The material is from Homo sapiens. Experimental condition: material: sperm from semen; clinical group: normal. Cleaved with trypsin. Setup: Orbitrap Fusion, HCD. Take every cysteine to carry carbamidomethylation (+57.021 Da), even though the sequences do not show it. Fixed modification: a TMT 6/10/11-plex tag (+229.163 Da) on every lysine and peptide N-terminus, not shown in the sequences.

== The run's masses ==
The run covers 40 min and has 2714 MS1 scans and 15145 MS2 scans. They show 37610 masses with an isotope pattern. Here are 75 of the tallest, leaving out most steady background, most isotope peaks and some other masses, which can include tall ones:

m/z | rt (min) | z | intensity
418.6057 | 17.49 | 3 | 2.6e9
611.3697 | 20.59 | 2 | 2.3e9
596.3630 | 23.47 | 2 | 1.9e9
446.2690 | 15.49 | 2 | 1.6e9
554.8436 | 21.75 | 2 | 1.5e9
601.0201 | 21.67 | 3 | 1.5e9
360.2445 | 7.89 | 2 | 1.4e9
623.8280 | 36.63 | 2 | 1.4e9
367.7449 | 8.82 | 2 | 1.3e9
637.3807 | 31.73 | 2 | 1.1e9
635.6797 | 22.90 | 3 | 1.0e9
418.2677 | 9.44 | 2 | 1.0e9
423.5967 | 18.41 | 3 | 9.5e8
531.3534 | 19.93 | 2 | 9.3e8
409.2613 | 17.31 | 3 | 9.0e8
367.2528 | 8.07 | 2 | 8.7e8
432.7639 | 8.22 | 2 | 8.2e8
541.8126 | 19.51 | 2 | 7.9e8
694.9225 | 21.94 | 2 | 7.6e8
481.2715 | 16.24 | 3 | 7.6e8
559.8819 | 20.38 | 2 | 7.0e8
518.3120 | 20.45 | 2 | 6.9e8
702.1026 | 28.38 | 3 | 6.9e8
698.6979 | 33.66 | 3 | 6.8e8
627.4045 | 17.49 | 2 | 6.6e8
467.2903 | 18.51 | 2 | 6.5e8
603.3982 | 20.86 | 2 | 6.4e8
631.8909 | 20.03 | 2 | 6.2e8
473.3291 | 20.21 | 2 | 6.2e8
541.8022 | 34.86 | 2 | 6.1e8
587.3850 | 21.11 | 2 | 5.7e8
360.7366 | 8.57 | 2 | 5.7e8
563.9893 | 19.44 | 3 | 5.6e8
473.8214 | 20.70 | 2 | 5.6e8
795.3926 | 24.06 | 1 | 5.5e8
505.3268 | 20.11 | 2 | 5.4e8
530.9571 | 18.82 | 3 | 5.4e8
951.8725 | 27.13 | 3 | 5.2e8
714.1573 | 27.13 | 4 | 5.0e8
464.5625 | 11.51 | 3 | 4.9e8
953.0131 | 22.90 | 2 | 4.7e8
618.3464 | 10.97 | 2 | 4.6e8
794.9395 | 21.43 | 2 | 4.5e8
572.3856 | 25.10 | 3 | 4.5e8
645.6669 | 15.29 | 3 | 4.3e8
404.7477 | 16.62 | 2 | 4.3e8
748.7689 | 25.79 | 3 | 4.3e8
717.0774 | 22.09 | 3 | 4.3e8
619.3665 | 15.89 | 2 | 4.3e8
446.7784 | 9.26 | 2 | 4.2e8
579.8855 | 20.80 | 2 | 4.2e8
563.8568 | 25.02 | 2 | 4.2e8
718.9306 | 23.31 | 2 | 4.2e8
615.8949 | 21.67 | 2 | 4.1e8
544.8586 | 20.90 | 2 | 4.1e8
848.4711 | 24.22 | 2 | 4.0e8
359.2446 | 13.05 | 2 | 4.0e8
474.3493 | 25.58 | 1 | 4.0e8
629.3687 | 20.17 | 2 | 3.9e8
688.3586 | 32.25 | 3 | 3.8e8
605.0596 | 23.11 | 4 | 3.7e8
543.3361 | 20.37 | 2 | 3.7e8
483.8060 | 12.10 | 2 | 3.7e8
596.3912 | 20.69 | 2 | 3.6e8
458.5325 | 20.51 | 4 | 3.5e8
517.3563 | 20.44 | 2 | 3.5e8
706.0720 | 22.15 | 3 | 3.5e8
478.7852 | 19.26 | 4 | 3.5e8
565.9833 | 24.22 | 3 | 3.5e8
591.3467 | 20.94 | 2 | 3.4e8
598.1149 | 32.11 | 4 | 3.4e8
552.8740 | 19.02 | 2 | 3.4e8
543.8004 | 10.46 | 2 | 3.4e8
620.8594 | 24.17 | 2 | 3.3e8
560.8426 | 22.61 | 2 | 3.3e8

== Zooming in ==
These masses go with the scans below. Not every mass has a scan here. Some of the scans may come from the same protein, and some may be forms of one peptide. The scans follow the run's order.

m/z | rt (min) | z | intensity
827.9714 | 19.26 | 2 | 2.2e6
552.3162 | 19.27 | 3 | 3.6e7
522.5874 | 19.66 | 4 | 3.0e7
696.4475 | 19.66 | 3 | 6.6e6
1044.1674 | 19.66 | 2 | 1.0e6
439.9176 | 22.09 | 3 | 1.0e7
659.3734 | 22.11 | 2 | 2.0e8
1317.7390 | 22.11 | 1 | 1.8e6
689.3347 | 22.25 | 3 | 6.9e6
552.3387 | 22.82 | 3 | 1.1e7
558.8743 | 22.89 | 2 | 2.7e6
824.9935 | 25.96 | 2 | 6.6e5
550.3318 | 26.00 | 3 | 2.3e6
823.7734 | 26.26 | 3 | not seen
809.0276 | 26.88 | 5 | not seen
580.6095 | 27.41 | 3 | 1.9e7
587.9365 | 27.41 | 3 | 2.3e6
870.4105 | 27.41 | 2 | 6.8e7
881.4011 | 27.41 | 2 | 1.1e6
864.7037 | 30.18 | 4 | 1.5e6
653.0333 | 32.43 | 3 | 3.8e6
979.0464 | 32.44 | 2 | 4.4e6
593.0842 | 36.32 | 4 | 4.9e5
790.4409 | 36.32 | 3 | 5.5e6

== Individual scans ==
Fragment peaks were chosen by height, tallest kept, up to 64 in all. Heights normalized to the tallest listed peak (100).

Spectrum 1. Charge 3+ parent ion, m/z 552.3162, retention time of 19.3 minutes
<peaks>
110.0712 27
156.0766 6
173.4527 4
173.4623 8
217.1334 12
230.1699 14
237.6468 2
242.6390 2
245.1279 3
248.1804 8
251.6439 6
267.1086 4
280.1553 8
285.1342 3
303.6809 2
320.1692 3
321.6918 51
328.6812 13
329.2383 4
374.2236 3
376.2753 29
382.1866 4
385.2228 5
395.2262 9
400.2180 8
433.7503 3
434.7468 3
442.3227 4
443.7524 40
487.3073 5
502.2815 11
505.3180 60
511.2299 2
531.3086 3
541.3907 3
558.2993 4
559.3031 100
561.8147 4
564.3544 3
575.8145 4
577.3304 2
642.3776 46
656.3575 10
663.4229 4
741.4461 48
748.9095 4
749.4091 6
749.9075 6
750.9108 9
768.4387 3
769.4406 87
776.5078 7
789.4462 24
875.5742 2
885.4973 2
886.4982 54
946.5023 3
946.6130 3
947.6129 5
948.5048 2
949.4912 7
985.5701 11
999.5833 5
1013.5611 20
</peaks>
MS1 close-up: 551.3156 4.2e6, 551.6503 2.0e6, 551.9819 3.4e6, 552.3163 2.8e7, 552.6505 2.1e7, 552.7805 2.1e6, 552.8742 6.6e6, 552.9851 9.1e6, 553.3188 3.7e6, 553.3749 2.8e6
Best candidate: GSQGPLPFHEK
Est. probability: 0.99
Competing matches: n/a
Source protein: Mitochondrial dicarboxylate carrier (SLC25A10, Q9UBX3)
Assignments:
<peaks>
110.0712 27 immonium H
156.0766 6 n/a
173.4527 4 n/a
173.4623 8 n/a
217.1334 12 internal-PF-CO
230.1699 14 cleaved tag
237.6468 2 n/a
242.6390 2 n/a
245.1279 3 internal-PF
248.1804 8 n/a
251.6439 6 n/a
267.1086 4 internal-HE
280.1553 8 n/a
285.1342 3 internal-FH
303.6809 2 n/a
320.1692 3 n/a
321.6918 51 y3++
328.6812 13 n/a
329.2383 4 n/a
374.2236 3 b2
376.2753 29 y1
382.1866 4 internal-PFH
385.2228 5 y8+++
395.2262 9 y4++
400.2180 8 n/a
433.7503 3 n/a
434.7468 3 y5-H2O++
442.3227 4 n/a
443.7524 40 y5++
487.3073 5 y2-H2O
502.2815 11 b3
505.3180 60 y2
511.2299 2 internal-PFHE
531.3086 3 a4
541.3907 3 n/a
558.2993 4 n/a
559.3031 100 b4
561.8147 4 n/a
564.3544 3 n/a
575.8145 4 b9++
577.3304 2 y8++
642.3776 46 y3
656.3575 10 b5
663.4229 4 n/a
741.4461 48 a6
748.9095 4 n/a
749.4091 6 n/a
749.9075 6 n/a
750.9108 9 n/a
768.4387 3 n/a
769.4406 87 b6
776.5078 7 n/a
789.4462 24 y4
875.5742 2 n/a
885.4973 2 n/a
886.4982 54 y5
946.5023 3 n/a
946.6130 3 n/a
947.6129 5 n/a
948.5048 2 n/a
949.4912 7 n/a
985.5701 11 a8
999.5833 5 y6
1013.5611 20 b8
</peaks>

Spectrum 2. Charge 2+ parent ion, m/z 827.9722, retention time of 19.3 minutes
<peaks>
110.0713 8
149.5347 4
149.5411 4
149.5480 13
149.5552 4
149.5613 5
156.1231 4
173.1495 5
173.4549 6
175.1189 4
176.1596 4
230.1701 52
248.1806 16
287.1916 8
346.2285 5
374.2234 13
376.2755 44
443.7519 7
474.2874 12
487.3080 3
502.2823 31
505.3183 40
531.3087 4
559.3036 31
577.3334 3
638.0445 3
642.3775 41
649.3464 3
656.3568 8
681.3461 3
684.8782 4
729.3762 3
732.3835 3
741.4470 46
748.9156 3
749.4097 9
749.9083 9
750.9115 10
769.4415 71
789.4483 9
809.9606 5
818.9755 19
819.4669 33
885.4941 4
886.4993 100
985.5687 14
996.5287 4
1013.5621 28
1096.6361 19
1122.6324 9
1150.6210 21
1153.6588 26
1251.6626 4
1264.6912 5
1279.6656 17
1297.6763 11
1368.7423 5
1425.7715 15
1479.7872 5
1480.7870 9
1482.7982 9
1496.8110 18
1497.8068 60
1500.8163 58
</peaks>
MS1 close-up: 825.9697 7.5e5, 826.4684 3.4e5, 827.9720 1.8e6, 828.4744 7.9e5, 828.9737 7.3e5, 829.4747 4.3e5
Same neutral mass as scan 1, in a different charge state and at about the same time. Shared peaks include that scan's b8, y1, y2, y3, y4, y5, y5++ and y8++.
Best candidate: GSQGPLPFHEK
Est. probability: 0.99
Competing matches: n/a
Source protein: Mitochondrial dicarboxylate carrier (SLC25A10, Q9UBX3)
Assignments:
<peaks>
110.0713 8 immonium H
149.5347 4 n/a
149.5411 4 n/a
149.5480 13 n/a
149.5552 4 n/a
149.5613 5 n/a
156.1231 4 n/a
173.1495 5 n/a
173.4549 6 n/a
175.1189 4 n/a
176.1596 4 n/a
230.1701 52 cleaved tag
248.1806 16 n/a
287.1916 8 b1
346.2285 5 a2
374.2234 13 b2
376.2755 44 y1
443.7519 7 y5++
474.2874 12 a3
487.3080 3 y2-H2O
502.2823 31 b3
505.3183 40 y2
531.3087 4 a4
559.3036 31 b4
577.3334 3 y8++
638.0445 3 n/a
642.3775 41 y3
649.3464 3 n/a
656.3568 8 b5
681.3461 3 n/a
684.8782 4 y10++
729.3762 3 n/a
732.3835 3 n/a
741.4470 46 a6
748.9156 3 n/a
749.4097 9 n/a
749.9083 9 n/a
750.9115 10 n/a
769.4415 71 b6
789.4483 9 y4
809.9606 5 n/a
818.9755 19 n/a
819.4669 33 n/a
885.4941 4 n/a
886.4993 100 y5
985.5687 14 a8
996.5287 4 b8-NH3
1013.5621 28 b8
1096.6361 19 y7
1122.6324 9 a9
1150.6210 21 b9
1153.6588 26 y8
1251.6626 4 a10
1264.6912 5 y9-NH3
1279.6656 17 b10
1297.6763 11 n/a
1368.7423 5 y10
1425.7715 15 n/a
1479.7872 5 n/a
1480.7870 9 n/a
1482.7982 9 n/a
1496.8110 18 n/a
1497.8068 60 n/a
1500.8163 58 n/a
</peaks>

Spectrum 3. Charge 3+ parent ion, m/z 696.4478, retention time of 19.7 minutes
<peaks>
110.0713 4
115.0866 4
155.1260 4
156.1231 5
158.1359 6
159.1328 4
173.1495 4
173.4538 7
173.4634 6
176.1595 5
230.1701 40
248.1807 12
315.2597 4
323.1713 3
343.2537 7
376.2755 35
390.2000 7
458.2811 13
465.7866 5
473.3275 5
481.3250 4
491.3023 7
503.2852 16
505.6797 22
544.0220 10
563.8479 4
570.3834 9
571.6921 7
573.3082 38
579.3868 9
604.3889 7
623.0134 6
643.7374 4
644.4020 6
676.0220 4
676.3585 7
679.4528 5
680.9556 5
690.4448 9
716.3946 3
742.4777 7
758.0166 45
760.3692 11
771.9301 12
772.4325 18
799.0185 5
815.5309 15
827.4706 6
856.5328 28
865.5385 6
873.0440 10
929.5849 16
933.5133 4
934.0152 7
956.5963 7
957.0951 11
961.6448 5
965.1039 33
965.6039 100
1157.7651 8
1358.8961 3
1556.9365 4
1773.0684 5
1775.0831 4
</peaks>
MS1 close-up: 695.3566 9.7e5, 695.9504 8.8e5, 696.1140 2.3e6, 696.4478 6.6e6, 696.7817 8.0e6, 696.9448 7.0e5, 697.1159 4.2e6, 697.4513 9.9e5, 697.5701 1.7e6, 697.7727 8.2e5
Best candidate: IDDKPVKIDK
Est. probability: 0.99
Competing matches: n/a
Source protein: Signal peptidase complex subunit 2 (SPCS2, Q15005)
Assignments:
<peaks>
110.0713 4 n/a
115.0866 4 n/a
155.1260 4 n/a
156.1231 5 n/a
158.1359 6 n/a
159.1328 4 n/a
173.1495 4 n/a
173.4538 7 n/a
173.4634 6 n/a
176.1595 5 n/a
230.1701 40 cleaved tag
248.1807 12 n/a
315.2597 4 a1
323.1713 3 n/a
343.2537 7 b1
376.2755 35 y1
390.2000 7 n/a
458.2811 13 b2
465.7866 5 b4++
473.3275 5 n/a
481.3250 4 y4++
491.3023 7 y2
503.2852 16 n/a
505.6797 22 y7+++
544.0220 10 y8+++
563.8479 4 b6++
570.3834 9 y6-H2O++
571.6921 7 n/a
573.3082 38 b3
579.3868 9 y6++
604.3889 7 y3
623.0134 6 n/a
643.7374 4 n/a
644.4020 6 n/a
676.0220 4 n/a
676.3585 7 n/a
679.4528 5 n/a
680.9556 5 n/a
690.4448 9 prec-H2O+++
716.3946 3 n/a
742.4777 7 b7++
758.0166 45 y7++
760.3692 11 n/a
771.9301 12 n/a
772.4325 18 n/a
799.0185 5 b8++
815.5309 15 y8++
827.4706 6 n/a
856.5328 28 b9++
865.5385 6 n/a
873.0440 10 y9++
929.5849 16 n/a
933.5133 4 n/a
934.0152 7 n/a
956.5963 7 n/a
957.0951 11 n/a
961.6448 5 y4
965.1039 33 n/a
965.6039 100 n/a
1157.7651 8 y6
1358.8961 3 n/a
1556.9365 4 n/a
1773.0684 5 n/a
1775.0831 4 n/a
</peaks>

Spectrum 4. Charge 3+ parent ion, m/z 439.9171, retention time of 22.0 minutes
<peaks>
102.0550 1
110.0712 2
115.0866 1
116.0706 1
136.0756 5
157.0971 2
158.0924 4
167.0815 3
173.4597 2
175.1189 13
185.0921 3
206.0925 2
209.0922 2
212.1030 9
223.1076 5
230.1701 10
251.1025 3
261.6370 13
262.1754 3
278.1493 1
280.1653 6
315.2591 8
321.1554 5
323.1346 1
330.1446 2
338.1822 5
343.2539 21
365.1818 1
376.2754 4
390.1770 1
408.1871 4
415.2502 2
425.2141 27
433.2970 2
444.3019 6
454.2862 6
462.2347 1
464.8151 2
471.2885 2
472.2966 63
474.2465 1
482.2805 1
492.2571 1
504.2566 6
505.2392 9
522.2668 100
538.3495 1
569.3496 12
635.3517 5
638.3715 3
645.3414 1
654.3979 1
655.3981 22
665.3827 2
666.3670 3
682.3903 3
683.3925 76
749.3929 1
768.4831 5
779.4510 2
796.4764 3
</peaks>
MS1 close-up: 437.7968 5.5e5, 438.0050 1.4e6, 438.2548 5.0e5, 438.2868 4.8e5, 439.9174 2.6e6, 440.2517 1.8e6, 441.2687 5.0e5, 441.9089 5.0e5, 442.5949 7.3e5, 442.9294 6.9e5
Best candidate: IEPNLPSYR
Est. probability: 0.99
Competing matches: n/a
Source protein: Dipeptidyl peptidase 4 (DPP4, P27487)
Assignments:
<peaks>
102.0550 1 immonium E
110.0712 2 n/a
115.0866 1 n/a
116.0706 1 n/a
136.0756 5 immonium Y
157.0971 2 internal-PS-CO
158.0924 4 y1-NH3
167.0815 3 internal-PS-H2O
173.4597 2 n/a
175.1189 13 y1
185.0921 3 internal-PS
206.0925 2 n/a
209.0922 2 n/a
212.1030 9 internal-PN
223.1076 5 internal-SY-CO
230.1701 10 cleaved tag
251.1025 3 internal-SY
261.6370 13 y4++
262.1754 3 n/a
278.1493 1 n/a
280.1653 6 n/a
315.2591 8 a1
321.1554 5 y2-NH3
323.1346 1 n/a
330.1446 2 n/a
338.1822 5 y2
343.2539 21 b1
365.1818 1 n/a
376.2754 4 n/a
390.1770 1 n/a
408.1871 4 y3-NH3
415.2502 2 n/a
425.2141 27 y3
433.2970 2 n/a
444.3019 6 a2
454.2862 6 b2-H2O
462.2347 1 n/a
464.8151 2 n/a
471.2885 2 n/a
472.2966 63 b2
474.2465 1 n/a
482.2805 1 n/a
492.2571 1 n/a
504.2566 6 y4-H2O
505.2392 9 y4-NH3
522.2668 100 y4
538.3495 1 n/a
569.3496 12 b3
635.3517 5 y5
638.3715 3 n/a
645.3414 1 n/a
654.3979 1 n/a
655.3981 22 a4
665.3827 2 b4-H2O
666.3670 3 b4-NH3
682.3903 3 n/a
683.3925 76 b4
749.3929 1 y6
768.4831 5 a5
779.4510 2 b5-NH3
796.4764 3 b5
</peaks>

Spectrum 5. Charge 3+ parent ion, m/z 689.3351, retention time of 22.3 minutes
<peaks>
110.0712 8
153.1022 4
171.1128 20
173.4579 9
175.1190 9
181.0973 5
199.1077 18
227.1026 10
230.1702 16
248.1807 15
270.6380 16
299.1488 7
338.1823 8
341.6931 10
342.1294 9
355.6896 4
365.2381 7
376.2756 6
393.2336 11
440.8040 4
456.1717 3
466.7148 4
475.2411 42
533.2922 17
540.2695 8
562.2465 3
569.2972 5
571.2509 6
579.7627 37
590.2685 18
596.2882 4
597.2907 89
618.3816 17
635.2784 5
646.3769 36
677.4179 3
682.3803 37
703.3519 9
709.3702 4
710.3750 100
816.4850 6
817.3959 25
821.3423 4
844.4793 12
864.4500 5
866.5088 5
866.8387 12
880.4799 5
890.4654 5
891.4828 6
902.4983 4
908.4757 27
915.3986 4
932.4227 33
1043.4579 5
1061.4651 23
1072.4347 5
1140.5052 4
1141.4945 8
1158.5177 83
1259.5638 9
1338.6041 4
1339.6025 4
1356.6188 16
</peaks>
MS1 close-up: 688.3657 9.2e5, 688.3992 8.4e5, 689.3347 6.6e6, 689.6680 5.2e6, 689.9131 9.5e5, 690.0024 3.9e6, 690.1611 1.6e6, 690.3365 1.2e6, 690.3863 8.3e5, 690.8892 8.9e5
Best candidate: YM(+15.99)GLPTPEDNLDHYR
Est. probability: 0.99
Competing matches: n/a
Source protein: Dipeptidyl peptidase 4 (DPP4, P27487)
Assignments:
<peaks>
110.0712 8 immonium H
153.1022 4 n/a
171.1128 20 internal-GL
173.4579 9 n/a
175.1190 9 y1
181.0973 5 internal-PT-H2O
199.1077 18 internal-PT
227.1026 10 internal-PE
230.1702 16 cleaved tag
248.1807 15 n/a
270.6380 16 n/a
299.1488 7 n/a
338.1823 8 y2
341.6931 10 n/a
342.1294 9 internal-PED
355.6896 4 n/a
365.2381 7 a1
376.2756 6 n/a
393.2336 11 b1
440.8040 4 n/a
456.1717 3 internal-PEDN
466.7148 4 y7++
475.2411 42 y3
533.2922 17 b3-CH4SO
540.2695 8 b2
562.2465 3 n/a
569.2972 5 a3
571.2509 6 y9-NH3++
579.7627 37 y9++
590.2685 18 y4
596.2882 4 n/a
597.2907 89 b3
618.3816 17 n/a
635.2784 5 n/a
646.3769 36 b4-CH4SO
677.4179 3 n/a
682.3803 37 a4
703.3519 9 y5
709.3702 4 n/a
710.3750 100 b4
816.4850 6 n/a
817.3959 25 y6
821.3423 4 n/a
844.4793 12 b6-CH4SO
864.4500 5 n/a
866.5088 5 n/a
866.8387 12 n/a
880.4799 5 a6
890.4654 5 b6-H2O
891.4828 6 n/a
902.4983 4 n/a
908.4757 27 b6
915.3986 4 y7-NH3
932.4227 33 y7
1043.4579 5 y8-H2O
1061.4651 23 y8
1072.4347 5 n/a
1140.5052 4 y9-H2O
1141.4945 8 y9-NH3
1158.5177 83 y9
1259.5638 9 y10
1338.6041 4 y11-H2O
1339.6025 4 y11-NH3
1356.6188 16 y11
</peaks>

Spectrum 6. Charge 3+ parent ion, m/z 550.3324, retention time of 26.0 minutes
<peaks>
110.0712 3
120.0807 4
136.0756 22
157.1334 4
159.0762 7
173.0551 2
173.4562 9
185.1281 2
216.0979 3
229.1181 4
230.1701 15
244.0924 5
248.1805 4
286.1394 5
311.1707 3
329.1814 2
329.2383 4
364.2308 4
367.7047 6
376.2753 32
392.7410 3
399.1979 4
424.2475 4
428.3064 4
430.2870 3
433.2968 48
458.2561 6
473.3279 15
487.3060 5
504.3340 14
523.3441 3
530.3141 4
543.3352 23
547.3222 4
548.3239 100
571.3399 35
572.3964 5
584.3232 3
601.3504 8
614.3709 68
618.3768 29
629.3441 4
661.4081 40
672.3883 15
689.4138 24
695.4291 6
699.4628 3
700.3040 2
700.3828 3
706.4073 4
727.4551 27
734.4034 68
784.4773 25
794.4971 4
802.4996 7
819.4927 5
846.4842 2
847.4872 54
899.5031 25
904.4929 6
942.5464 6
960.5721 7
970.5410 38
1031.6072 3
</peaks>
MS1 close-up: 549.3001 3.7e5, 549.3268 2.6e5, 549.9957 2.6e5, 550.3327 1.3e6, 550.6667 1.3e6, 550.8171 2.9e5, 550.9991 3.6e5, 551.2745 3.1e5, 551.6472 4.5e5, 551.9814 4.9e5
Best candidate: NGGIYLLANQK
Est. probability: 0.99
Competing matches: n/a
Source protein: Glutamine-dependent NAD(+) synthetase (NADSYN1, Q6IA69)
Assignments:
<peaks>
110.0712 3 n/a
120.0807 4 n/a
136.0756 22 immonium Y
157.1334 4 n/a
159.0762 7 n/a
173.0551 2 n/a
173.4562 9 n/a
185.1281 2 n/a
216.0979 3 n/a
229.1181 4 n/a
230.1701 15 cleaved tag
244.0924 5 n/a
248.1805 4 n/a
286.1394 5 n/a
311.1707 3 n/a
329.1814 2 n/a
329.2383 4 n/a
364.2308 4 n/a
367.7047 6 n/a
376.2753 32 y1
392.7410 3 n/a
399.1979 4 n/a
424.2475 4 n/a
428.3064 4 n/a
430.2870 3 n/a
433.2968 48 n/a
458.2561 6 b3
473.3279 15 n/a
487.3060 5 y2-NH3
504.3340 14 y2
523.3441 3 n/a
530.3141 4 n/a
543.3352 23 n/a
547.3222 4 n/a
548.3239 100 n/a
571.3399 35 b4
572.3964 5 n/a
584.3232 3 n/a
601.3504 8 y3-NH3
614.3709 68 n/a
618.3768 29 y3
629.3441 4 n/a
661.4081 40 n/a
672.3883 15 y4-NH3
689.4138 24 y4
695.4291 6 n/a
699.4628 3 n/a
700.3040 2 n/a
700.3828 3 n/a
706.4073 4 a5
727.4551 27 n/a
734.4034 68 b5
784.4773 25 n/a
794.4971 4 n/a
802.4996 7 y5
819.4927 5 a6
846.4842 2 n/a
847.4872 54 b6
899.5031 25 n/a
904.4929 6 n/a
942.5464 6 n/a
960.5721 7 b7
970.5410 38 n/a
1031.6072 3 b8
</peaks>

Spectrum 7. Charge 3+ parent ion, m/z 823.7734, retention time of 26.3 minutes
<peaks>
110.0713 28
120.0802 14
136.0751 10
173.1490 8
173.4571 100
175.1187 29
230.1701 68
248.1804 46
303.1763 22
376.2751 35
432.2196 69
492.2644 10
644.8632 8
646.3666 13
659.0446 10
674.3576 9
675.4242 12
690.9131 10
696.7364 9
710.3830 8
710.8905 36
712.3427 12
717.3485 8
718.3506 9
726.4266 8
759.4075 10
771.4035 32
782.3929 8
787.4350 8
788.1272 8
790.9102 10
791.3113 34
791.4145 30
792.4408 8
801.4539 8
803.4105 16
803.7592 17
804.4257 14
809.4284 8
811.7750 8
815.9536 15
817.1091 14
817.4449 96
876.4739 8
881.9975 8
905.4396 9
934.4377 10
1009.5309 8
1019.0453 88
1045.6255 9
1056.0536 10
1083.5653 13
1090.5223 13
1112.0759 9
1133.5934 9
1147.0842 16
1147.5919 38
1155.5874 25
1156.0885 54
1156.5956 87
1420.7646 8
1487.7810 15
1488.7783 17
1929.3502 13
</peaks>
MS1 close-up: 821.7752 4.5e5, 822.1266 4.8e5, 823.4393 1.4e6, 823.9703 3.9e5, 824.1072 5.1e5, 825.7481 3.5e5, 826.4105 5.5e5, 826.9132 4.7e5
Best candidate: no reliable match

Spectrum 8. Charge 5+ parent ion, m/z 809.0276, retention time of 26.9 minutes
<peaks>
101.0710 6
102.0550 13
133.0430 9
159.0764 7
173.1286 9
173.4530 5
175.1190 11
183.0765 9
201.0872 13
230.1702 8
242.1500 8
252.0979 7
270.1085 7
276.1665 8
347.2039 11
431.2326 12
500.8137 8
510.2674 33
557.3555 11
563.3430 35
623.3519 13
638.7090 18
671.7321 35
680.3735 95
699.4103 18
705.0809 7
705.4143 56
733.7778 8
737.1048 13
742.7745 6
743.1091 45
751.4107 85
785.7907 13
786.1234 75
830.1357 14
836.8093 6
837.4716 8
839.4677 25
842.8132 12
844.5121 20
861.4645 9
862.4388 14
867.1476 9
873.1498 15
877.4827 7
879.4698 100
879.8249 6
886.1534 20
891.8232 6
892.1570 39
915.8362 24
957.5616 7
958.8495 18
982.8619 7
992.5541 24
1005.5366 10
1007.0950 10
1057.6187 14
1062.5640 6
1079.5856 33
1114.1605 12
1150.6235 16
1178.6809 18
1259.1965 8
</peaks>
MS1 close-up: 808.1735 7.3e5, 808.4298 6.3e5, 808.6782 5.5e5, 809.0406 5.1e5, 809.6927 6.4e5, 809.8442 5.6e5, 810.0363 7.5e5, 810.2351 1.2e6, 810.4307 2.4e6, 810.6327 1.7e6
Best candidate: none found

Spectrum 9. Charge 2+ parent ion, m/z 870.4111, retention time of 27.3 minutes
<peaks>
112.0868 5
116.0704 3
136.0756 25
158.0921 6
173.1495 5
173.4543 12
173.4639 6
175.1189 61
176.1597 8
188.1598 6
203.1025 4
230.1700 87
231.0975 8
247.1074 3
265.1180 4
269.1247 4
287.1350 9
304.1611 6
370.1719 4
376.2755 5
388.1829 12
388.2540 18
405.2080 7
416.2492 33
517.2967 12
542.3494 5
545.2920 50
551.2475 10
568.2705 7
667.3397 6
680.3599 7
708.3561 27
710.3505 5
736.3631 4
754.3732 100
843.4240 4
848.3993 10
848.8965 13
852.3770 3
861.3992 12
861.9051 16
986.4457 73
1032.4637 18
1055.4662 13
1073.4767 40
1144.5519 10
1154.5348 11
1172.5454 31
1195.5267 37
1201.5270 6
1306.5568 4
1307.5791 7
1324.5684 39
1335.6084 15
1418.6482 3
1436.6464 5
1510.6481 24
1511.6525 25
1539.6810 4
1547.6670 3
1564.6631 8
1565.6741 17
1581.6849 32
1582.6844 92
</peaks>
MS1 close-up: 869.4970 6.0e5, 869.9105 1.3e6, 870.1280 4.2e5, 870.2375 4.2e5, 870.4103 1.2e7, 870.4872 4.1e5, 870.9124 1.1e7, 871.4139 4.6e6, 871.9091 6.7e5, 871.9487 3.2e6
Best candidate: WEYYDSVYTER
Est. probability: 0.99
Competing matches: n/a
Source protein: Dipeptidyl peptidase 4 (DPP4, P27487)
Assignments:
<peaks>
112.0868 5 immonium R-NH3
116.0704 3 n/a
136.0756 25 immonium Y
158.0921 6 y1-NH3
173.1495 5 n/a
173.4543 12 n/a
173.4639 6 n/a
175.1189 61 y1
176.1597 8 n/a
188.1598 6 n/a
203.1025 4 internal-TE-CO
230.1700 87 cleaved tag
231.0975 8 internal-TE
247.1074 3 internal-YT-H2O
265.1180 4 internal-YT
269.1247 4 n/a
287.1350 9 y2-NH3
304.1611 6 y2
370.1719 4 n/a
376.2755 5 n/a
388.1829 12 y3-NH3
388.2540 18 a1
405.2080 7 y3
416.2492 33 b1
517.2967 12 a2
542.3494 5 n/a
545.2920 50 b2
551.2475 10 y4-NH3
568.2705 7 y4
667.3397 6 y5
680.3599 7 a3
708.3561 27 b3
710.3505 5 n/a
736.3631 4 y6-H2O
754.3732 100 y6
843.4240 4 n/a
848.3993 10 n/a
848.8965 13 n/a
852.3770 3 y7-NH3
861.3992 12 prec-H2O++
861.9051 16 prec-H2O++ isotope
986.4457 73 b5
1032.4637 18 y8
1055.4662 13 b6-H2O
1073.4767 40 b6
1144.5519 10 a7
1154.5348 11 b7-H2O
1172.5454 31 b7
1195.5267 37 y9
1201.5270 6 n/a
1306.5568 4 y10-H2O
1307.5791 7 n/a
1324.5684 39 y10
1335.6084 15 b8
1418.6482 3 b9-H2O
1436.6464 5 b9
1510.6481 24 n/a
1511.6525 25 n/a
1539.6810 4 n/a
1547.6670 3 n/a
1564.6631 8 n/a
1565.6741 17 n/a
1581.6849 32 n/a
1582.6844 92 n/a
</peaks>

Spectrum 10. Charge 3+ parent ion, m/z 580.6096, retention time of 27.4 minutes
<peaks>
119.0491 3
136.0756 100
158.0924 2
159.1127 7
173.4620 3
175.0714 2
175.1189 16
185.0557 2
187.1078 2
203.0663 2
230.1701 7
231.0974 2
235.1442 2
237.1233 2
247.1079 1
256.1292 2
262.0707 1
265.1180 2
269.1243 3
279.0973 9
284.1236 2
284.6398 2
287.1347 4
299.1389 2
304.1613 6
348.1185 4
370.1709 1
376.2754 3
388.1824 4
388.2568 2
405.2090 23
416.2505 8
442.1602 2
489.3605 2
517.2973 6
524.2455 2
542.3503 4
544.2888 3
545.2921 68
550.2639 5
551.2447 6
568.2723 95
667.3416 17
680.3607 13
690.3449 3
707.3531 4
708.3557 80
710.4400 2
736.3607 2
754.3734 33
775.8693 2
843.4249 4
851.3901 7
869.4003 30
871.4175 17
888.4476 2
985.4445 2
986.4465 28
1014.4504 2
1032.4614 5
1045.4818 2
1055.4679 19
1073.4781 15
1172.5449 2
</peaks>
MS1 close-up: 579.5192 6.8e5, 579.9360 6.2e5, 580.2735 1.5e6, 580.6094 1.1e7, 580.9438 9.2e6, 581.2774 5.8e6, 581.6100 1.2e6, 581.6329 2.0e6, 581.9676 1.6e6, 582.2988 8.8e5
The same neutral mass as scan 9, in a different charge state and at about the same time. The peaks in common include that scan's b7, y1, y2, y3, y4, y5, y6 and y8.
Best candidate: WEYYDSVYTER
Est. probability: 0.99
Competing matches: n/a
Source protein: Dipeptidyl peptidase 4 (DPP4, P27487)
Assignments:
<peaks>
119.0491 3 n/a
136.0756 100 immonium Y
158.0924 2 y1-NH3
159.1127 7 internal-SV-CO
173.4620 3 n/a
175.0714 2 internal-DS-CO
175.1189 16 y1
185.0557 2 internal-DS-H2O
187.1078 2 internal-SV
203.0663 2 internal-DS
230.1701 7 cleaved tag
231.0974 2 internal-TE
235.1442 2 n/a
237.1233 2 internal-YT-CO
247.1079 1 internal-YT-H2O
256.1292 2 n/a
262.0707 1 n/a
265.1180 2 internal-YT
269.1243 3 n/a
279.0973 9 internal-YD
284.1236 2 n/a
284.6398 2 y4++
287.1347 4 y2-NH3
299.1389 2 n/a
304.1613 6 y2
348.1185 4 n/a
370.1709 1 n/a
376.2754 3 n/a
388.1824 4 y3-NH3
388.2568 2 a1
405.2090 23 y3
416.2505 8 b1
442.1602 2 internal-YYD
489.3605 2 n/a
517.2973 6 a2
524.2455 2 n/a
542.3503 4 n/a
544.2888 3 n/a
545.2921 68 b2
550.2639 5 y4-H2O
551.2447 6 y4-NH3
568.2723 95 y4
667.3416 17 y5
680.3607 13 a3
690.3449 3 b3-H2O
707.3531 4 n/a
708.3557 80 b3
710.4400 2 n/a
736.3607 2 y6-H2O
754.3734 33 y6
775.8693 2 n/a
843.4249 4 a4
851.3901 7 y7-H2O
869.4003 30 y7
871.4175 17 b4
888.4476 2 n/a
985.4445 2 n/a
986.4465 28 b5
1014.4504 2 y8-H2O
1032.4614 5 y8
1045.4818 2 a6
1055.4679 19 b6-H2O
1073.4781 15 b6
1172.5449 2 b7
</peaks>

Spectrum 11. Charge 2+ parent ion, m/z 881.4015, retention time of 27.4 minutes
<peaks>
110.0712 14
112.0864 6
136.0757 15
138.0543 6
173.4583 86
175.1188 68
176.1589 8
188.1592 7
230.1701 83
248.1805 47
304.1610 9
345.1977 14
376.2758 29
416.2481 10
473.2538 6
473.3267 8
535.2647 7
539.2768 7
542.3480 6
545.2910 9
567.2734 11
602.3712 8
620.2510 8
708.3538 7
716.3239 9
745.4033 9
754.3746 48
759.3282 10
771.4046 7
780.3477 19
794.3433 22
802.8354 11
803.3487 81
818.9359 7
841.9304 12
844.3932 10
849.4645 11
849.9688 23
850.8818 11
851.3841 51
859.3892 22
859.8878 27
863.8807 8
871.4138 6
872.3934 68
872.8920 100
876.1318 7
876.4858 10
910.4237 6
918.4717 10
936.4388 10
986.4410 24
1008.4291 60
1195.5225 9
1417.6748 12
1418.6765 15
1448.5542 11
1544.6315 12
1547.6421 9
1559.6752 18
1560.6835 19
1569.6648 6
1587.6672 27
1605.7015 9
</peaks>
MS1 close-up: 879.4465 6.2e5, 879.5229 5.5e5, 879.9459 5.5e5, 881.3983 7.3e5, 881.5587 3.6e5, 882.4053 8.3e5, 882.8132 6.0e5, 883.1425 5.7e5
Against scan 9, this peptide measures about 21.98 Da heavier. Recurring here: scan 9's b1, y1, y2, y6 and y9. Shifted by that mass: scan 9's b2 to 567.2734, b5 to 1008.4291.
Best candidate: WEYYDSVYTER with a sodium ion in place of a proton (+21.982 Da) (unlocalised)
Est. probability: 0.90
Competing matches: n/a
Source protein: Dipeptidyl peptidase 4 (DPP4, P27487)
Assignments:
<peaks>
110.0712 14 n/a
112.0864 6 immonium R-NH3
136.0757 15 immonium Y
138.0543 6 n/a
173.4583 86 n/a
175.1188 68 y1
176.1589 8 n/a
188.1592 7 n/a
230.1701 83 cleaved tag
248.1805 47 n/a
304.1610 9 y2
345.1977 14 n/a
376.2758 29 n/a
416.2481 10 b1
473.2538 6 n/a
473.3267 8 n/a
535.2647 7 n/a
539.2768 7 a2
542.3480 6 n/a
545.2910 9 n/a
567.2734 11 b2
602.3712 8 n/a
620.2510 8 n/a
708.3538 7 n/a
716.3239 9 n/a
745.4033 9 n/a
754.3746 48 y6
759.3282 10 n/a
771.4046 7 n/a
780.3477 19 n/a
794.3433 22 n/a
802.8354 11 n/a
803.3487 81 n/a
818.9359 7 n/a
841.9304 12 n/a
844.3932 10 n/a
849.4645 11 n/a
849.9688 23 n/a
850.8818 11 n/a
851.3841 51 y7-H2O
859.3892 22 n/a
859.8878 27 n/a
863.8807 8 n/a
871.4138 6 n/a
872.3934 68 prec-H2O++
872.8920 100 prec-NH3++
876.1318 7 n/a
876.4858 10 n/a
910.4237 6 n/a
918.4717 10 n/a
936.4388 10 n/a
986.4410 24 n/a
1008.4291 60 b5
1195.5225 9 y9
1417.6748 12 n/a
1418.6765 15 n/a
1448.5542 11 n/a
1544.6315 12 n/a
1547.6421 9 n/a
1559.6752 18 a10
1560.6835 19 a10 isotope
1569.6648 6 b10-H2O
1587.6672 27 b10
1605.7015 9 n/a
</peaks>

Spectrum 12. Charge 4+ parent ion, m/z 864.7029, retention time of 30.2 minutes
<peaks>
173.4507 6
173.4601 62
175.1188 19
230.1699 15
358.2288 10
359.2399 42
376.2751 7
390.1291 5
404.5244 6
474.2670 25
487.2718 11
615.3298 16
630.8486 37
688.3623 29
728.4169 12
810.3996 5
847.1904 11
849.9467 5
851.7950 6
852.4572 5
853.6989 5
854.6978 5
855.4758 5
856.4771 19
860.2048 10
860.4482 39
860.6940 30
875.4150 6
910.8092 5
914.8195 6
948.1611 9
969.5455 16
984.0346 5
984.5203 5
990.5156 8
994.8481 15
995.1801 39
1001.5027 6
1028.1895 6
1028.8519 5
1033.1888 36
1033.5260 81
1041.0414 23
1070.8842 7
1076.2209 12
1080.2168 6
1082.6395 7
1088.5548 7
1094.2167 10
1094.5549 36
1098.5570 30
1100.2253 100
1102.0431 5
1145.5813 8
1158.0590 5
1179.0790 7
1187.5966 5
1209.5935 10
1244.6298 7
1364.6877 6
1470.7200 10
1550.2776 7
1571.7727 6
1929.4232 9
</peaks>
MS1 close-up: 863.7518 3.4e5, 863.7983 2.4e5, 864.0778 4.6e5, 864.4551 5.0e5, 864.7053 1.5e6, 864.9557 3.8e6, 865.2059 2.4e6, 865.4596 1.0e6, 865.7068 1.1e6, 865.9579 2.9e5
Best candidate: QEQLQLINNQLREEDDKWQDDLAR
Est. probability: 0.99
Competing matches: n/a
Source protein: LIM and calponin homology domains-containing protein 1 (LIMCH1, Q9UPQ0)
Assignments:
<peaks>
173.4507 6 n/a
173.4601 62 n/a
175.1188 19 y1
230.1699 15 cleaved tag
358.2288 10 b1
359.2399 42 y3
376.2751 7 n/a
390.1291 5 n/a
404.5244 6 n/a
474.2670 25 y4
487.2718 11 b2
615.3298 16 b3
630.8486 37 y8++
688.3623 29 y9++
728.4169 12 b4
810.3996 5 y11++
847.1904 11 n/a
849.9467 5 n/a
851.7950 6 b17+++
852.4572 5 n/a
853.6989 5 n/a
854.6978 5 n/a
855.4758 5 n/a
856.4771 19 b5
860.2048 10 prec-H2O++++
860.4482 39 prec-NH3++++
860.6940 30 prec-NH3++++ isotope
875.4150 6 n/a
910.8092 5 n/a
914.8195 6 n/a
948.1611 9 n/a
969.5455 16 n/a
984.0346 5 n/a
984.5203 5 n/a
990.5156 8 y22+++
994.8481 15 b20+++
995.1801 39 b20+++ isotope
1001.5027 6 n/a
1028.1895 6 n/a
1028.8519 5 n/a
1033.1888 36 b21+++
1033.5260 81 y23+++
1041.0414 23 b15++
1070.8842 7 b22+++
1076.2209 12 n/a
1080.2168 6 n/a
1082.6395 7 b7
1088.5548 7 n/a
1094.2167 10 n/a
1094.5549 36 b23+++
1098.5570 30 b16++
1100.2253 100 n/a
1102.0431 5 n/a
1145.5813 8 n/a
1158.0590 5 n/a
1179.0790 7 y17-NH3++
1187.5966 5 n/a
1209.5935 10 n/a
1244.6298 7 n/a
1364.6877 6 y20++
1470.7200 10 n/a
1550.2776 7 n/a
1571.7727 6 n/a
1929.4232 9 n/a
</peaks>

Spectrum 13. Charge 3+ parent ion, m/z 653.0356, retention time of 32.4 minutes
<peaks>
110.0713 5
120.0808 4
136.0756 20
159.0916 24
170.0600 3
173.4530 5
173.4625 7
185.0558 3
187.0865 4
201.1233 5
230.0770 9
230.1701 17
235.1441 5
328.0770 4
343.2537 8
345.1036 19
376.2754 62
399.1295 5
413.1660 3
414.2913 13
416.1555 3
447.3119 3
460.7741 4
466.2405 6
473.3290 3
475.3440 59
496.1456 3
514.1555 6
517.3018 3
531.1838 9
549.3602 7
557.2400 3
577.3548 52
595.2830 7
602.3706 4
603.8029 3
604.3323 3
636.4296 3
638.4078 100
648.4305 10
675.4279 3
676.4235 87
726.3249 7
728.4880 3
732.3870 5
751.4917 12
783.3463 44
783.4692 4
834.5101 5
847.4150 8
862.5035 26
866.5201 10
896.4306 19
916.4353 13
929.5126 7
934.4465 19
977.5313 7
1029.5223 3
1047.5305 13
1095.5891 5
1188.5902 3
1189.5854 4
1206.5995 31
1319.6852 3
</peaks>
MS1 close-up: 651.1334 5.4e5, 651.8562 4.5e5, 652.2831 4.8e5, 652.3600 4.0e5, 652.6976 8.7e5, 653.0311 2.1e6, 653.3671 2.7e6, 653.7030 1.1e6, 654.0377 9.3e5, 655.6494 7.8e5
Best candidate: LAYVWN(+0.98)NDIYVK
Est. probability: 0.90
Competing matches: LAYVWNN(+0.98)DIYVK, probability 0.05
The fragments leave the site open.
Source protein: Dipeptidyl peptidase 4 (DPP4, P27487)
Assignments for the leading candidate:
<peaks>
110.0713 5 n/a
120.0808 4 n/a
136.0756 20 immonium Y
159.0916 24 immonium W
170.0600 3 n/a
173.4530 5 n/a
173.4625 7 n/a
185.0558 3 n/a
187.0865 4 n/a
201.1233 5 n/a
230.0770 9 internal-N(+0.98)N
230.1701 17 cleaved tag
235.1441 5 n/a
328.0770 4 n/a
343.2537 8 b1
345.1036 19 internal-N(+0.98)ND
376.2754 62 y1
399.1295 5 n/a
413.1660 3 n/a
414.2913 13 b2
416.1555 3 internal-WN(+0.98)N
447.3119 3 n/a
460.7741 4 n/a
466.2405 6 n/a
473.3290 3 n/a
475.3440 59 y2
496.1456 3 n/a
514.1555 6 n/a
517.3018 3 n/a
531.1838 9 internal-WN(+0.98)ND
549.3602 7 a3
557.2400 3 n/a
577.3548 52 b3
595.2830 7 n/a
602.3706 4 n/a
603.8029 3 n/a
604.3323 3 n/a
636.4296 3 n/a
638.4078 100 y3
648.4305 10 a4
675.4279 3 n/a
676.4235 87 b4
726.3249 7 n/a
728.4880 3 n/a
732.3870 5 n/a
751.4917 12 y4
783.3463 44 n/a
783.4692 4 n/a
834.5101 5 a5
847.4150 8 n/a
862.5035 26 b5
866.5201 10 y5
896.4306 19 n/a
916.4353 13 n/a
929.5126 7 n/a
934.4465 19 n/a
977.5313 7 b6
1029.5223 3 n/a
1047.5305 13 n/a
1095.5891 5 y7
1188.5902 3 b8-H2O
1189.5854 4 b8-H2O isotope
1206.5995 31 b8
1319.6852 3 b9
</peaks>

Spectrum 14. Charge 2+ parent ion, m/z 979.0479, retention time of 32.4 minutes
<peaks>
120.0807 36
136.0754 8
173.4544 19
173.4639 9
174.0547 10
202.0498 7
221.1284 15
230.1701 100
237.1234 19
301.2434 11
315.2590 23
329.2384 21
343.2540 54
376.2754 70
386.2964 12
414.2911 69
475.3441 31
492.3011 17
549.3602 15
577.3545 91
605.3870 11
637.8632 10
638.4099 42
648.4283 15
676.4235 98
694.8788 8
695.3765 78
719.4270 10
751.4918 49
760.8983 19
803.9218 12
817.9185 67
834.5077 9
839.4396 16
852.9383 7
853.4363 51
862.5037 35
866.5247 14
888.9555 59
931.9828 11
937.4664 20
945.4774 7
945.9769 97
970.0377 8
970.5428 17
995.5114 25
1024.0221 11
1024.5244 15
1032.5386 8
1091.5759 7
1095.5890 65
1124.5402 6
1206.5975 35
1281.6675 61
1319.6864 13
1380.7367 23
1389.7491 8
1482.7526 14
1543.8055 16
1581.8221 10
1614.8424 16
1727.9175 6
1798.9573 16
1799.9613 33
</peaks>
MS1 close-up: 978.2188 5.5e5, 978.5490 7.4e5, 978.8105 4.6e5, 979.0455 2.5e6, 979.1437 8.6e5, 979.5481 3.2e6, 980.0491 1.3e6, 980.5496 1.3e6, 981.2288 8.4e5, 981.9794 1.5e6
Same neutral mass as scan 13, in a different charge state and at about the same time. A modification may sit on another residue here, which would move the fragments between the two sites. The peaks in common include scan 13's b8, b9, y1, y2, y3, y4, y5 and y7.
Best candidate: LAYVWNN(+0.98)DIYVK
Est. probability: 0.90
Competing matches: LAYVWN(+0.98)NDIYVK, probability 0.05
The fragments leave the site open.
Source protein: Dipeptidyl peptidase 4 (DPP4, P27487)
Assignments for the leading candidate:
<peaks>
120.0807 36 n/a
136.0754 8 immonium Y
173.4544 19 n/a
173.4639 9 n/a
174.0547 10 n/a
202.0498 7 n/a
221.1284 15 n/a
230.1701 100 cleaved tag
237.1234 19 n/a
301.2434 11 n/a
315.2590 23 a1
329.2384 21 n/a
343.2540 54 b1
376.2754 70 y1
386.2964 12 a2
414.2911 69 b2
475.3441 31 y2
492.3011 17 n/a
549.3602 15 a3
577.3545 91 b3
605.3870 11 n/a
637.8632 10 n/a
638.4099 42 y3
648.4283 15 a4
676.4235 98 b4
694.8788 8 n/a
695.3765 78 n/a
719.4270 10 n/a
751.4918 49 y4
760.8983 19 n/a
803.9218 12 n/a
817.9185 67 n/a
834.5077 9 a5
839.4396 16 n/a
852.9383 7 n/a
853.4363 51 n/a
862.5037 35 b5
866.5247 14 y5
888.9555 59 n/a
931.9828 11 n/a
937.4664 20 n/a
945.4774 7 n/a
945.9769 97 n/a
970.0377 8 prec-H2O++
970.5428 17 prec-H2O++ isotope
995.5114 25 n/a
1024.0221 11 n/a
1024.5244 15 n/a
1032.5386 8 n/a
1091.5759 7 b7
1095.5890 65 y7
1124.5402 6 n/a
1206.5975 35 b8
1281.6675 61 y8
1319.6864 13 b9
1380.7367 23 y9
1389.7491 8 n/a
1482.7526 14 b10
1543.8055 16 y10
1581.8221 10 b11
1614.8424 16 y11
1727.9175 6 n/a
1798.9573 16 n/a
1799.9613 33 n/a
</peaks>

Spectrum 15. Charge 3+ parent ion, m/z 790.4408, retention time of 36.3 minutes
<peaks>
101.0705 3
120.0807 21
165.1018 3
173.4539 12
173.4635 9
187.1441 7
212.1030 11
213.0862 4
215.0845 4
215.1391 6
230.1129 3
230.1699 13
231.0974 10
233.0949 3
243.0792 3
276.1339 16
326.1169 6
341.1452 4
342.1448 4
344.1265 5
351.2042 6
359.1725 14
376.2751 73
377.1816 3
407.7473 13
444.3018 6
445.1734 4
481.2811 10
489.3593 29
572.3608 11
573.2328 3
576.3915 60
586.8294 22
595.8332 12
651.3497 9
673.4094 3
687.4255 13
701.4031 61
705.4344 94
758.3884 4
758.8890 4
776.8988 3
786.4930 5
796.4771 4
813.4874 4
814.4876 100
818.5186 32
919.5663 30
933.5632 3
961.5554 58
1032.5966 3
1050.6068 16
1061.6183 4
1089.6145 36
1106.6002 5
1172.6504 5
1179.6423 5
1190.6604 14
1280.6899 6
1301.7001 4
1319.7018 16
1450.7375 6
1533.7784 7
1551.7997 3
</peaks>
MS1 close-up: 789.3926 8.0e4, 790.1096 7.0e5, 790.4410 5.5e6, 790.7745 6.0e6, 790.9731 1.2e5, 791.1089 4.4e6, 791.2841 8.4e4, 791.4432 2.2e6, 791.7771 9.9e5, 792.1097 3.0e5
Best candidate: TLQEIFQTEMTIESIK
Est. probability: 0.99
Competing matches: n/a
Source protein: Tektin-3 (TEKT3, Q9BXF9)
Assignments:
<peaks>
101.0705 3 immonium Q
120.0807 21 immonium F
165.1018 3 n/a
173.4539 12 n/a
173.4635 9 n/a
187.1441 7 internal-TI-CO
212.1030 11 internal-QT-H2O
213.0862 4 internal-TE-H2O
215.0845 4 internal-MT-H2O
215.1391 6 internal-TI
230.1129 3 internal-QT
230.1699 13 cleaved tag
231.0974 10 internal-TE
233.0949 3 internal-MT
243.0792 3 n/a
276.1339 16 internal-FQ
326.1169 6 n/a
341.1452 4 n/a
342.1448 4 n/a
344.1265 5 n/a
351.2042 6 n/a
359.1725 14 internal-FQT-H2O
376.2751 73 y1
377.1816 3 internal-FQT
407.7473 13 n/a
444.3018 6 b2
445.1734 4 n/a
481.2811 10 n/a
489.3593 29 y2
572.3608 11 b3
573.2328 3 n/a
576.3915 60 y3
586.8294 22 n/a
595.8332 12 n/a
651.3497 9 n/a
673.4094 3 a4
687.4255 13 y4-H2O
701.4031 61 b4
705.4344 94 y4
758.3884 4 n/a
758.8890 4 n/a
776.8988 3 n/a
786.4930 5 a5
796.4771 4 b5-H2O
813.4874 4 n/a
814.4876 100 b5
818.5186 32 y5
919.5663 30 y6
933.5632 3 a6
961.5554 58 b6
1032.5966 3 y7-H2O
1050.6068 16 y7
1061.6183 4 a7
1089.6145 36 b7
1106.6002 5 n/a
1172.6504 5 b8-H2O
1179.6423 5 y8
1190.6604 14 b8
1280.6899 6 y9
1301.7001 4 b9-H2O
1319.7018 16 b9
1450.7375 6 b10
1533.7784 7 b11-H2O
1551.7997 3 b11
</peaks>

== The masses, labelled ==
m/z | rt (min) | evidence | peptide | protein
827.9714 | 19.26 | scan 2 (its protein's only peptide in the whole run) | GSQGPLPFHEK | SLC25A10 (rests on one peptide)
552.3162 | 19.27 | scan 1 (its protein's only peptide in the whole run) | GSQGPLPFHEK | SLC25A10 (rests on one peptide)
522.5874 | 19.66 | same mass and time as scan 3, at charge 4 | IDDKPVKIDK | SPCS2
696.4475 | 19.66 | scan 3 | IDDKPVKIDK | SPCS2
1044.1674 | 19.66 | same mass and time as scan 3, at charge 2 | IDDKPVKIDK | SPCS2
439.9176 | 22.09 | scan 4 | IEPNLPSYR | DPP4
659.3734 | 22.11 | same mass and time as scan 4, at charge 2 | IEPNLPSYR | DPP4
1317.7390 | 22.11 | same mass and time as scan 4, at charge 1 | IEPNLPSYR | DPP4
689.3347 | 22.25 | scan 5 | YM(+15.99)GLPTPEDNLDHYR | DPP4
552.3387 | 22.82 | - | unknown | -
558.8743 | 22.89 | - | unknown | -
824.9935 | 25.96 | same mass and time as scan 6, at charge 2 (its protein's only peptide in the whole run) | NGGIYLLANQK | NADSYN1 (rests on one peptide)
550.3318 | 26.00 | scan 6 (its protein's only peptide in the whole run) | NGGIYLLANQK | NADSYN1 (rests on one peptide)
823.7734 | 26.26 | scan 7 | unknown | -
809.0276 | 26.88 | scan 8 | unknown | -
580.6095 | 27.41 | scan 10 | WEYYDSVYTER | DPP4
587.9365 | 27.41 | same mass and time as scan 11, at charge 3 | WEYYDSVYTER + a sodium ion in place of a proton (+21.982 Da) (site open) | DPP4
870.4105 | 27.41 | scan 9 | WEYYDSVYTER | DPP4
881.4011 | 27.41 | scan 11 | WEYYDSVYTER with a sodium ion in place of a proton (+21.982 Da) (unlocalised) | DPP4
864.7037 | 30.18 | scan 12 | QEQLQLINNQLREEDDKWQDDLAR | LIMCH1
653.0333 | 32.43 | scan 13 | LAYVWN(+0.98)NDIYVK (site uncertain) | DPP4
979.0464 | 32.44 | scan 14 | LAYVWNN(+0.98)DIYVK (site uncertain) | DPP4
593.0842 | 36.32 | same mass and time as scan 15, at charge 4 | TLQEIFQTEMTIESIK | TEKT3
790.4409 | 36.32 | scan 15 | TLQEIFQTEMTIESIK | TEKT3

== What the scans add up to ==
- Scans 4, 5, 9, 10, 11, 13 and 14: 4 peptides of Dipeptidyl peptidase 4 (DPP4, P27487). These scans cover residues 164-184 and 659-684 of its 766 residues.